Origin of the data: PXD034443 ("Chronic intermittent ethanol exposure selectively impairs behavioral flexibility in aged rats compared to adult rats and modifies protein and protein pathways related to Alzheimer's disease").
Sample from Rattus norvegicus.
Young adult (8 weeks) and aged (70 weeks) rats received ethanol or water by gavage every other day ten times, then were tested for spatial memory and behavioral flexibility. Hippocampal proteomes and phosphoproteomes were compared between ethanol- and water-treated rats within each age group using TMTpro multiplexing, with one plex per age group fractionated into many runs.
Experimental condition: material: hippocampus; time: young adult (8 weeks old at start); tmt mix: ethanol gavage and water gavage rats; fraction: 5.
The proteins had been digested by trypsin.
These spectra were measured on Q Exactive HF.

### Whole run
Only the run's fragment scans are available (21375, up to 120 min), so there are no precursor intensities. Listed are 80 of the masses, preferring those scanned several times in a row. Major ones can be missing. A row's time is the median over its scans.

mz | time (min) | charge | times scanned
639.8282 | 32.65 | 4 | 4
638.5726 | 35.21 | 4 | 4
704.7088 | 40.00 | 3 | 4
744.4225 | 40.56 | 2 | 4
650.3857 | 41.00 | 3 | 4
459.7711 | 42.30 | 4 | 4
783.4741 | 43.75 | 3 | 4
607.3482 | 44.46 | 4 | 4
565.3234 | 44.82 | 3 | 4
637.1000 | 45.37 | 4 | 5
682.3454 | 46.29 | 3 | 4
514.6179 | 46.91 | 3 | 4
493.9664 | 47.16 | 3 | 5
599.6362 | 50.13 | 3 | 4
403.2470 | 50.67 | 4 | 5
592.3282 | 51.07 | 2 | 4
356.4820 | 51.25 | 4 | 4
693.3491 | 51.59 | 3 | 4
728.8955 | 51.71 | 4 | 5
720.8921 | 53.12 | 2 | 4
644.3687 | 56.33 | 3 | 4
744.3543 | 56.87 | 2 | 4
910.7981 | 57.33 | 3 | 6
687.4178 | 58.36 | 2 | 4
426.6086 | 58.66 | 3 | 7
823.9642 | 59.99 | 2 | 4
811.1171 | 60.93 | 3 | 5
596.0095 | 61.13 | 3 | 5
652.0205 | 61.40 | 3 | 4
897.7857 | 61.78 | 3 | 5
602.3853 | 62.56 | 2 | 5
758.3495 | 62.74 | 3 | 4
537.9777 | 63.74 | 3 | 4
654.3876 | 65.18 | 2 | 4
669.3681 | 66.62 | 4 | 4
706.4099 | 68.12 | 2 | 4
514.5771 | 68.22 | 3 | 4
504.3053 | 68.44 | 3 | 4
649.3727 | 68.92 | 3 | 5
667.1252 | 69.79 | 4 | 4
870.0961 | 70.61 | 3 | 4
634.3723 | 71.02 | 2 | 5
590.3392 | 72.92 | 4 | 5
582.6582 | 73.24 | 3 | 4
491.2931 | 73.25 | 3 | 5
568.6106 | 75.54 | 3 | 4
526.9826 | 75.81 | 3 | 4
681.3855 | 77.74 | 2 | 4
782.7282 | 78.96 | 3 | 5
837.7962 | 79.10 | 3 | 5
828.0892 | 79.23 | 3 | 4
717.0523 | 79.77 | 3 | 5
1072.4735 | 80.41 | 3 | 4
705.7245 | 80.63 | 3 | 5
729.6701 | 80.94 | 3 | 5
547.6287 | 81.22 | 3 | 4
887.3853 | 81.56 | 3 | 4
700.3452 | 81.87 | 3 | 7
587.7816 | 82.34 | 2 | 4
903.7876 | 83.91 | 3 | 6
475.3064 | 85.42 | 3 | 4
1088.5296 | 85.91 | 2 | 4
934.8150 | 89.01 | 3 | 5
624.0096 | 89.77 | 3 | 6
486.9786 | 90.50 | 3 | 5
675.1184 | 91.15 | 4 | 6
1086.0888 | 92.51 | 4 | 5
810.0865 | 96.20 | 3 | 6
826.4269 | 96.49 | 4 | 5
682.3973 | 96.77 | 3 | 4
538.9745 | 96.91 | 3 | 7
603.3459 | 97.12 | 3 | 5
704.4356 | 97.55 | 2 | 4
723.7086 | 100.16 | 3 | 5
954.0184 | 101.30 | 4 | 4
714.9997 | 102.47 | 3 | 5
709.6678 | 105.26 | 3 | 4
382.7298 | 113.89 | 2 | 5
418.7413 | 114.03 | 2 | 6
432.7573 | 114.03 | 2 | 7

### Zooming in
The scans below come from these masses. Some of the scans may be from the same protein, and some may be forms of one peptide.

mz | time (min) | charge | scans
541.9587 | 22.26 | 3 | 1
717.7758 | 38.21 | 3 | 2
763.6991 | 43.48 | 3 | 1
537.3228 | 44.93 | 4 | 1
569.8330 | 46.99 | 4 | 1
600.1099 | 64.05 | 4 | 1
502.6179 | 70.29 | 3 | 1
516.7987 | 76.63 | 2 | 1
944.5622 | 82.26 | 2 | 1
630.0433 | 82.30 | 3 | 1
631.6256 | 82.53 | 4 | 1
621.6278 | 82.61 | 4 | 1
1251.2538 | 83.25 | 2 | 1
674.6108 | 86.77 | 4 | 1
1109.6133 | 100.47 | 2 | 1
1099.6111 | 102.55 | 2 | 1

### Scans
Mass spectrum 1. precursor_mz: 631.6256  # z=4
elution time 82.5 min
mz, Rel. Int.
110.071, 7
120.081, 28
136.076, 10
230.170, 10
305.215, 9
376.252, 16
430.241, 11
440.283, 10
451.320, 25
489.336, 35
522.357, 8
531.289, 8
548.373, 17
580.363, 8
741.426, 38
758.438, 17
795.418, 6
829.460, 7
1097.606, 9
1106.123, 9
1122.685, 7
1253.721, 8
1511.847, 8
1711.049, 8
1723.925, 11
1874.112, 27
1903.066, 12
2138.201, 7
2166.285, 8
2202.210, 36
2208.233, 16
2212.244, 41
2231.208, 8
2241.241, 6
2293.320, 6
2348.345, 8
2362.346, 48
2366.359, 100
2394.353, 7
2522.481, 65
Proposed peptide: (+304.21)-ASLAETDK(+304.21)ITLEVAK(+304.21) and a sodium ion in place of a proton (+21.982 Da), position not fixed by the fragments (about even)
Fragment ions: 305.215 tag ion, 376.252 b_1, 451.320 y_1, 522.357 y_2, 548.373 a_3, 758.438 b_5-H2O, 1903.066 b_12

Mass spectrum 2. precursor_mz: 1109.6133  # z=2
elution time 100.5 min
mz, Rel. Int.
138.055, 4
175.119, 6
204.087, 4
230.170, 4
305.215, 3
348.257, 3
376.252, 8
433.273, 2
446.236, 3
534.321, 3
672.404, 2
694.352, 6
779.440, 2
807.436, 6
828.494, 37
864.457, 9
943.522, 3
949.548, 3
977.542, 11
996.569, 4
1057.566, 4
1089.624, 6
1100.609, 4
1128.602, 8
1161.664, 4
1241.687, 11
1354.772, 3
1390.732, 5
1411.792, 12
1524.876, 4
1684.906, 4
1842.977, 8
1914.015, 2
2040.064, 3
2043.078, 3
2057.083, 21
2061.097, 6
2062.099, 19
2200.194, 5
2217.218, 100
Proposed peptide: (+304.21)-AGTC(+57.02)LGILANDGVLLAAER (almost certain)
Fragment ions: 175.119 y_1, 305.215 tag ion, 348.257 a_1, 376.252 b_1, 433.273 b_2, 446.236 y_4, 534.321 b_3, 672.404 y_6, 694.352 b_4, 779.440 a_5, 807.436 b_5, 828.494 y_8, 864.457 b_6, 943.522 y_9, 949.548 a_7, 977.542 b_7, 1057.566 y_10, 1100.609 prec-H2O^2+, 1128.602 y_11, 1161.664 b_9, 1241.687 y_12, 1354.772 y_13, 1390.732 b_11, 1411.792 y_14, 1524.876 y_15, 1684.906 y_16, 1842.977 y_18

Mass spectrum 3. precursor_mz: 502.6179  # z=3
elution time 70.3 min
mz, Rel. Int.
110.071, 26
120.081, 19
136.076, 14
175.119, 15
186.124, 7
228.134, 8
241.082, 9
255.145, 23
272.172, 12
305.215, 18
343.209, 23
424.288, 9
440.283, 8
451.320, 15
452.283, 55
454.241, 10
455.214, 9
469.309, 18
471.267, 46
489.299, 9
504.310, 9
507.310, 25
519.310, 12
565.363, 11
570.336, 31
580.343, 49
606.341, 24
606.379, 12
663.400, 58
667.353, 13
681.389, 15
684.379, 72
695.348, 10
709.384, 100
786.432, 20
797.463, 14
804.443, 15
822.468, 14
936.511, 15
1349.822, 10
Proposed peptide: (+304.21)-FQELNVQAPR (almost certain)
Fragment ions: 120.081 F immonium, 175.119 y_1, 228.134 internal LN, 255.145 y_2-NH3, 272.172 y_2, 305.215 tag ion, 343.209 y_3, 424.288 a_1, 452.283 b_1, 454.241 y_4-NH3, 471.267 y_4, 570.336 y_5, 580.343 b_2, 667.353 y_6-NH3, 681.389 a_3, 684.379 y_6, 709.384 b_3, 797.463 y_7, 822.468 b_4, 936.511 b_5

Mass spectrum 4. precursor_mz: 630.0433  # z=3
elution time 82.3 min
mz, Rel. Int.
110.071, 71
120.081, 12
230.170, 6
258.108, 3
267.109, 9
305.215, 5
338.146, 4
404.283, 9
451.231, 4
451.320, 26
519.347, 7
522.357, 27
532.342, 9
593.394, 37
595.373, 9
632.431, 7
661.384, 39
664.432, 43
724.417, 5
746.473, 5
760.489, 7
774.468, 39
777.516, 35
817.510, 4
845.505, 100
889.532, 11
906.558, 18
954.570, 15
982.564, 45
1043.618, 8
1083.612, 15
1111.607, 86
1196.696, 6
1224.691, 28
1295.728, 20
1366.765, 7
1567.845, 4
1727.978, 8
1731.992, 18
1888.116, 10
Proposed peptide: (+304.21)-VQELAHELAAAK(+304.21) (almost certain)
Fragment ions: 110.071 H immonium, 258.108 internal QE, 267.109 internal HE, 305.215 tag ion, 338.146 internal AHE, 404.283 b_1, 451.231 internal ELAH, 451.320 y_1, 522.357 y_2, 532.342 b_2, 593.394 y_3, 661.384 b_3, 664.432 y_4, 746.473 a_4, 760.489 y_5-NH3, 774.468 b_4, 777.516 y_5, 817.510 a_5, 845.505 b_5, 889.532 y_6-NH3, 906.558 y_6, 954.570 a_6, 982.564 b_6, 1043.618 y_7, 1083.612 a_7, 1111.607 b_7, 1196.696 a_8, 1224.691 b_8, 1295.728 b_9, 1366.765 b_10, 1888.116 prec

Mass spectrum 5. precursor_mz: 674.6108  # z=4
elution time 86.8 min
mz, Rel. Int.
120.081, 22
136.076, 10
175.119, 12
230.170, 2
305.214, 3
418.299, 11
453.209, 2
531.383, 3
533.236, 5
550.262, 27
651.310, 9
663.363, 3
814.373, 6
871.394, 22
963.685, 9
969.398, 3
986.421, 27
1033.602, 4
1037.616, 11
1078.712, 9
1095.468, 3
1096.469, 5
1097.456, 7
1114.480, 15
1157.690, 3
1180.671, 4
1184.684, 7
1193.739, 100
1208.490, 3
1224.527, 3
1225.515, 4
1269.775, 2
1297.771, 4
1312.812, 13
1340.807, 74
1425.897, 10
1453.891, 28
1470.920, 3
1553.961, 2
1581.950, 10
Proposed peptide: (+304.21)-LIK(+304.21)DDFLQQN(+0.98)GYTPYDR (almost certain)
Fragment ions: 120.081 F immonium, 136.076 Y immonium, 175.119 y_1, 305.214 tag ion, 418.299 b_1, 453.209 y_3, 531.383 b_2, 533.236 y_4-NH3, 550.262 y_4, 651.310 y_5, 663.363 internal K(+304.21)DD, 814.373 y_6, 871.394 y_7, 963.685 b_3, 969.398 y_8-NH3, 986.421 y_8, 1078.712 b_4, 1096.469 y_9-H2O, 1097.456 y_9-NH3, 1114.480 y_9, 1193.739 b_5, 1224.527 y_10-H2O, 1225.515 y_10-NH3, 1312.812 a_6, 1340.807 b_6, 1425.897 a_7, 1453.891 b_7, 1553.961 a_8, 1581.950 b_8

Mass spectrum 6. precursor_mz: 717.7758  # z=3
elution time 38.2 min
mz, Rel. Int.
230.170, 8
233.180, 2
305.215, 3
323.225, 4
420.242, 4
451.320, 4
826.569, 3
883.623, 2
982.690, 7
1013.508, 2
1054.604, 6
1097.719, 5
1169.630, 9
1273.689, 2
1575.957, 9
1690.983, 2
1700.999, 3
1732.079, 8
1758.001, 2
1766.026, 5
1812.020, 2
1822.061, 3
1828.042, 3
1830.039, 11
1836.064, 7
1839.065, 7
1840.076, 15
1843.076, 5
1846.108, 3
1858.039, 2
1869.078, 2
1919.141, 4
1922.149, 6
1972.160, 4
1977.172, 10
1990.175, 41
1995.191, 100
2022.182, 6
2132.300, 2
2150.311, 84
Proposed peptide: (+304.21)-DSK(+304.21)DDVK(+304.21)K(+304.21) (highly likely)
Fragment ions: 305.215 tag ion, 420.242 b_1, 451.320 y_1, 883.623 y_2, 982.690 y_3, 1054.604 b_4, 1097.719 y_4, 1169.630 b_5, 1700.999 b_7, 1732.079 y_7

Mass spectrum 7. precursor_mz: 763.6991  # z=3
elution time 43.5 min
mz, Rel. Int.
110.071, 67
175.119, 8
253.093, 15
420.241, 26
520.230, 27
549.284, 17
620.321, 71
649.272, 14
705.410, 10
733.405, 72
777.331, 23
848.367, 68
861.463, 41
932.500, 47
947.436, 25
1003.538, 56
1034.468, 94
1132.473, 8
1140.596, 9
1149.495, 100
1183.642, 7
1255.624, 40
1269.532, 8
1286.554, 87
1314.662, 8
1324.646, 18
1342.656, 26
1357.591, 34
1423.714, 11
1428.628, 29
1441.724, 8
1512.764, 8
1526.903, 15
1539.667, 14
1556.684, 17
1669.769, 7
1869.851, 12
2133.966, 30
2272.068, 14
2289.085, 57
Proposed peptide: (+304.21)-N(+0.98)EAIQAAHDSVAQEGQC(+57.02)R (almost certain)
Fragment ions: 110.071 H immonium, 175.119 y_1, 253.093 internal HD, 420.241 b_1, 520.230 y_4, 549.284 b_2, 620.321 b_3, 649.272 y_5, 705.410 a_4, 733.405 b_4, 777.331 y_6, 848.367 y_7, 861.463 b_5, 932.500 b_6, 947.436 y_8, 1003.538 b_7, 1034.468 y_9, 1132.473 y_10-NH3, 1140.596 b_8, 1149.495 y_10, 1255.624 b_9, 1269.532 y_11-NH3, 1286.554 y_11, 1314.662 a_10, 1324.646 b_10-H2O, 1342.656 b_10, 1357.591 y_12, 1423.714 b_11-H2O, 1428.628 y_13, 1441.724 b_11, 1512.764 b_12, 1539.667 y_14-NH3, 1556.684 y_14, 1669.769 y_15, 1869.851 y_17, 2289.085 prec

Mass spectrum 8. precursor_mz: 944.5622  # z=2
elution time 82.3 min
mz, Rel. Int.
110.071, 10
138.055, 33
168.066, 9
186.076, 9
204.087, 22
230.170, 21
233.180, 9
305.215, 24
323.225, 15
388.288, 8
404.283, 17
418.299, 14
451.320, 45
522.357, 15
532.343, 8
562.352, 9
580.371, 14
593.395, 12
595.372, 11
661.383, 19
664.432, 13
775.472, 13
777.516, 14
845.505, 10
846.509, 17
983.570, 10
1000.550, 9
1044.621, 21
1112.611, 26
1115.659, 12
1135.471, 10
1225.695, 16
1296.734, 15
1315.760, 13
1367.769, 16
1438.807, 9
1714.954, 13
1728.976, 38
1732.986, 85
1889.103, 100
The same neutral mass as scan 4, in a different charge state and at about the same time. Shared peaks include scan 4's b_2, b_3, b_5, y_1, y_2, y_3, y_4 and y_5.
Proposed peptide: (+304.21)-VQELAHELAAAK(+304.21) (almost certain)
Fragment ions: 110.071 H immonium, 305.215 tag ion, 404.283 b_1, 451.320 y_1, 522.357 y_2, 532.343 b_2, 593.395 y_3, 661.383 b_3, 664.432 y_4, 777.516 y_5, 845.505 b_5

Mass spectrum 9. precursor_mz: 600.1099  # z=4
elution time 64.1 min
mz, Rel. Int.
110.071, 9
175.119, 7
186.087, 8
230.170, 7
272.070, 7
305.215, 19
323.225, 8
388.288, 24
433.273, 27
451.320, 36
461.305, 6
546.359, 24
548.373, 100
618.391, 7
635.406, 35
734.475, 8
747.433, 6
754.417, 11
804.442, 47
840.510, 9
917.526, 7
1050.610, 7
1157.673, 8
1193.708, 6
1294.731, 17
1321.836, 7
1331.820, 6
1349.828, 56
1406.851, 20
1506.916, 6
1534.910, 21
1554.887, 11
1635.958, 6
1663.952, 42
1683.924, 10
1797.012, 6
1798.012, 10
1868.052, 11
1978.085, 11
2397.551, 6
Proposed peptide: (+304.21)-QIEELK(+304.21)GQEVSPK(+304.21) (almost certain)
Fragment ions: 186.087 internal GQ, 305.215 tag ion, 433.273 b_1, 451.320 y_1, 546.359 b_2, 548.373 y_2, 618.391 internal K(+304.21)GQ, 635.406 y_3, 734.475 y_4, 747.433 internal K(+304.21)GQE, 804.442 b_4, 917.526 b_5, 1321.836 a_6, 1331.820 b_6-H2O, 1349.828 b_6, 1406.851 b_7, 1506.916 a_8, 1534.910 b_8, 1635.958 a_9, 1663.952 b_9

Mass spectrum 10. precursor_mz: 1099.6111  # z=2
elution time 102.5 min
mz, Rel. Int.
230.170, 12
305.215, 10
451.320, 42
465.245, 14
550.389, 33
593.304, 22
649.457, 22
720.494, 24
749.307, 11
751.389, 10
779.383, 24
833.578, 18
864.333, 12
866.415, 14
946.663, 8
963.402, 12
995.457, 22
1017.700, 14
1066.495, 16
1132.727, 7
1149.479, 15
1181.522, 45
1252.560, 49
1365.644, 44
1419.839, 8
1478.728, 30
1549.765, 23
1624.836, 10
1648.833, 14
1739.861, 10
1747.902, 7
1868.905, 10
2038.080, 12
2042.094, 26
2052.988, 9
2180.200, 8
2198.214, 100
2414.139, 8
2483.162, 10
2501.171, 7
Proposed peptide: (+304.21)-C(+57.02)QWSEADALLAVVK(+304.21) (almost certain)
Fragment ions: 305.215 tag ion, 451.320 y_1, 465.245 b_1, 550.389 y_2, 593.304 b_2, 649.457 y_3, 720.494 y_4, 751.389 a_3, 779.383 b_3, 833.578 y_5, 866.415 b_4, 946.663 y_6, 995.457 b_5, 1017.700 y_7, 1066.495 b_6, 1132.727 y_8, 1181.522 b_7, 1252.560 b_8, 1365.644 b_9, 1419.839 y_11, 1478.728 b_10, 1549.765 b_11, 1648.833 b_12, 1747.902 b_13, 2198.214 prec

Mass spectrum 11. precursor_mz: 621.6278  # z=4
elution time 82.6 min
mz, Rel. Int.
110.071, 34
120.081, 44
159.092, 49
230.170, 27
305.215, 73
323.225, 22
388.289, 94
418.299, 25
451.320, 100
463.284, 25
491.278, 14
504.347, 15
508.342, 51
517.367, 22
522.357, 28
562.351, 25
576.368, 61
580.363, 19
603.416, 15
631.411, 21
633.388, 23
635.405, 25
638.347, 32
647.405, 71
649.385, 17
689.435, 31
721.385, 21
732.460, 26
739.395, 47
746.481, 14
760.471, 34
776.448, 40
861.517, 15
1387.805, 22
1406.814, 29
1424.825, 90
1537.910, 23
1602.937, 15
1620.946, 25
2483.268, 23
Proposed peptide: (+304.21)-ASLAETDK(+304.21)IT(-18.01)LEVAK(+304.21) (about even) / (+304.21)-ASLAETDK(+304.21)ITLE(-18.01)VAK(+304.21) (less likely)
These differ only in where the modification sits.
Fragment ions (best match): 305.215 tag ion, 451.320 y_1, 463.284 b_2, 504.347 y_2-H2O, 522.357 y_2, 576.368 b_3, 603.416 y_3-H2O, 647.405 b_4, 649.385 internal TDK(+304.21), 732.460 y_4-H2O, 776.448 b_5, 1406.814 b_8-H2O, 1424.825 b_8, 1537.910 b_9, 1602.937 b_10-H2O, 1620.946 b_10

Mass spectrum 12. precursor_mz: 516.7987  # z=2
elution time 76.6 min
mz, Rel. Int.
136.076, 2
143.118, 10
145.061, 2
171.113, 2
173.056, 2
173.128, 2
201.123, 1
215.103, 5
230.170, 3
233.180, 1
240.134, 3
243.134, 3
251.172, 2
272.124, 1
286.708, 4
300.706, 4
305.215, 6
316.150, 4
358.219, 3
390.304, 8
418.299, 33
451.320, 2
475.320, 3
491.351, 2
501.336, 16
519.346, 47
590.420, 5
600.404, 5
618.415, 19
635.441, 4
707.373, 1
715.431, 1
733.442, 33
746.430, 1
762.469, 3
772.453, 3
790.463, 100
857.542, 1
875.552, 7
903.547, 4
Proposed peptide: unidentified

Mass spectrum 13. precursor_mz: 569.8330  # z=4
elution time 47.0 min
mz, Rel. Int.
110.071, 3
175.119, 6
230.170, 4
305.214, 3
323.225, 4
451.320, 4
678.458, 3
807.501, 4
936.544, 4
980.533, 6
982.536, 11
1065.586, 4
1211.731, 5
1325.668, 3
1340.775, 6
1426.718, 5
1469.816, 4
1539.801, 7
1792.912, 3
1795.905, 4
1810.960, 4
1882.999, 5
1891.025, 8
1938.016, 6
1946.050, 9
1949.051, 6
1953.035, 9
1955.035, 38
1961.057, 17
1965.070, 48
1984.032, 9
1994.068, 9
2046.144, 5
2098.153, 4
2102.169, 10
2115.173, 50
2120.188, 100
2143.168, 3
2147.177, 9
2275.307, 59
Proposed peptide: (+304.21)-K(+304.21)LTMEEEEAK(+304.21)R (highly likely)
Fragment ions: 175.119 y_1, 305.214 tag ion, 678.458 y_3, 807.501 y_4, 936.544 y_5, 1065.586 y_6, 1211.731 b_5, 1325.668 y_8, 1340.775 b_6, 1426.718 y_9, 1469.816 b_7, 1539.801 y_10

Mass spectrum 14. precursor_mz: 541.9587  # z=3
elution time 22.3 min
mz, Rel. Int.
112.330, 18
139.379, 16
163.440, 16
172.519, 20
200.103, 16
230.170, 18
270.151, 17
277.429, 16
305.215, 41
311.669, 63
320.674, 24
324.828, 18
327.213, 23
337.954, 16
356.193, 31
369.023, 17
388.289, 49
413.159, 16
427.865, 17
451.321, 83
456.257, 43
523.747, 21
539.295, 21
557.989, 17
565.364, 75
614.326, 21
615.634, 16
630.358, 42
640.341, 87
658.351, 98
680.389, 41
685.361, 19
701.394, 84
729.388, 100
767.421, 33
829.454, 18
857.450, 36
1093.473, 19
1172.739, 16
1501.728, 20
Proposed peptide: RAVETTAQSDNK(+304.21) (almost certain)
Fragment ions: 200.103 internal AQ, 270.151 b_5-H2O^2+, 305.215 tag ion, 320.674 b_6-H2O^2+, 327.213 b_3, 356.193 b_7-H2O^2+, 451.321 y_1, 456.257 b_4, 539.295 b_5-H2O, 565.364 y_2, 630.358 a_6, 640.341 b_6-H2O, 658.351 b_6, 680.389 y_3, 701.394 a_7, 729.388 b_7, 767.421 y_4, 829.454 a_8, 857.450 b_8

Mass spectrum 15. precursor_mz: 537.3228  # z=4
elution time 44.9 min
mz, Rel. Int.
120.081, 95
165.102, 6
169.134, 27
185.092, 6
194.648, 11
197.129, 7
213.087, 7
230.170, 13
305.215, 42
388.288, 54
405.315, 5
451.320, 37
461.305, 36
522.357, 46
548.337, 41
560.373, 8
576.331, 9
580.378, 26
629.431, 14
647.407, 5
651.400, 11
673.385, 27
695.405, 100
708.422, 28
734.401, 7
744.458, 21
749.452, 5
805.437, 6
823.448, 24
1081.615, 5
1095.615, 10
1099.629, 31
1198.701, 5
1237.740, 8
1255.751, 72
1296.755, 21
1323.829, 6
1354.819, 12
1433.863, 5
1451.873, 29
Proposed peptide: FK(+304.21)DPVK(+304.21)DGEAK(+304.21) (almost certain)
Fragment ions: 120.081 F immonium, 169.134 internal PV-CO, 185.092 internal DP-CO, 197.129 internal PV, 213.087 internal DP, 305.215 tag ion, 451.320 y_1, 522.357 y_2, 548.337 internal K(+304.21)D, 580.378 b_2, 629.431 internal PVK(+304.21), 647.407 internal VK(+304.21)D, 651.400 y_3, 695.405 b_3, 708.422 y_4, 734.401 internal K(+304.21)DGE, 744.458 internal K(+304.21)DPV, 805.437 y_5-H2O, 823.448 y_5, 1237.740 y_6-H2O, 1255.751 y_6, 1323.829 b_6, 1354.819 y_7, 1433.863 y_8-H2O, 1451.873 y_8

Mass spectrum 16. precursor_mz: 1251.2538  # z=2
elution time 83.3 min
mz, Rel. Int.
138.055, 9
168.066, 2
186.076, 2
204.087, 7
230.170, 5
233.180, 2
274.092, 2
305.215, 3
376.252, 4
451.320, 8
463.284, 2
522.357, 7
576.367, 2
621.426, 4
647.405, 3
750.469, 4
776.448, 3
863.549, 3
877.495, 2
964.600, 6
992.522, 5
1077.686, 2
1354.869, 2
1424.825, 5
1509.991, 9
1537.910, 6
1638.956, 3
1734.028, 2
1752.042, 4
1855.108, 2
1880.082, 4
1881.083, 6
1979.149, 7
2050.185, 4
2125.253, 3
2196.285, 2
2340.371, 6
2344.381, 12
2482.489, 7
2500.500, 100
Proposed peptide: (+304.21)-ASLAETDK(+304.21)ITLEVAK(+304.21) (almost certain)
Fragment ions: 305.215 tag ion, 376.252 b_1, 451.320 y_1, 463.284 b_2, 522.357 y_2, 576.367 b_3, 621.426 y_3, 647.405 b_4, 750.469 y_4, 776.448 b_5, 863.549 y_5, 877.495 b_6, 964.600 y_6, 992.522 b_7, 1077.686 y_7, 1424.825 b_8, 1509.991 y_8, 1537.910 b_9, 1638.956 b_10, 1734.028 b_11-H2O, 1752.042 b_11, 1855.108 y_11, 1881.083 b_12

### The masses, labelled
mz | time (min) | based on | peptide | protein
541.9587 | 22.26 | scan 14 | RAVETTAQSDNK(+304.21) | Atp6v1a
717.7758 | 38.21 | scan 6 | (+304.21)-DSK(+304.21)DDVK(+304.21)K(+304.21) | Safb
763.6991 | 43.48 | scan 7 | (+304.21)-N(+0.98)EAIQAAHDSVAQEGQC(+57.02)R | Uchl1
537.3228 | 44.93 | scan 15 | FK(+304.21)DPVK(+304.21)DGEAK(+304.21) | Atp6v1a
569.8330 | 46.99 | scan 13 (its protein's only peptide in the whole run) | (+304.21)-K(+304.21)LTMEEEEAK(+304.21)R | Slc8a3 (rests on one peptide)
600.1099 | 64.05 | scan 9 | (+304.21)-QIEELK(+304.21)GQEVSPK(+304.21) | Uchl1
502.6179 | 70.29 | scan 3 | (+304.21)-FQELNVQAPR | Lgi1
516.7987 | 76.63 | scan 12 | unknown | -
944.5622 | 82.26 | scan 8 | (+304.21)-VQELAHELAAAK(+304.21) | Pex14
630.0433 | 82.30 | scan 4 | (+304.21)-VQELAHELAAAK(+304.21) | Pex14
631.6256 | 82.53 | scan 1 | (+304.21)-ASLAETDK(+304.21)ITLEVAK(+304.21) plus a sodium ion in place of a proton (+21.982 Da), site not determined (only a guess) | Atp6v1a, if the peptide is right
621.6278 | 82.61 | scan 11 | (+304.21)-ASLAETDK(+304.21)IT(-18.01)LEVAK(+304.21) (only a guess) | Atp6v1a, if the peptide is right
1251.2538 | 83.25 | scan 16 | (+304.21)-ASLAETDK(+304.21)ITLEVAK(+304.21) | Atp6v1a
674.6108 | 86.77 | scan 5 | (+304.21)-LIK(+304.21)DDFLQQN(+0.98)GYTPYDR | Atp6v1a
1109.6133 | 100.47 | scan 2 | (+304.21)-AGTC(+57.02)LGILANDGVLLAAER | Psma4
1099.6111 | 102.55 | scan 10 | (+304.21)-C(+57.02)QWSEADALLAVVK(+304.21) | Safb

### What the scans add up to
- Scans 5, 14, 15 and 16: 4 peptides of V-type proton ATPase catalytic subunit A (Atp6v1a, A0A1W2Q641). These scans cover residues 545-576, 599-610 and 632-642 of its 663 residues. Scans 1 and 11 may belong here too.
- Scans 6 and 10: 2 peptides of Scaffold attachment factor B1 (Safb, O88453). These scans cover residues 303-316 and 371-378 of its 931 residues.
- Scans 7 and 9: 2 peptides of Ubiquitin carboxyl-terminal hydrolase isozyme L1 (Uchl1, Q00981). These scans cover residues 66-78 and 136-153 of its 223 residues.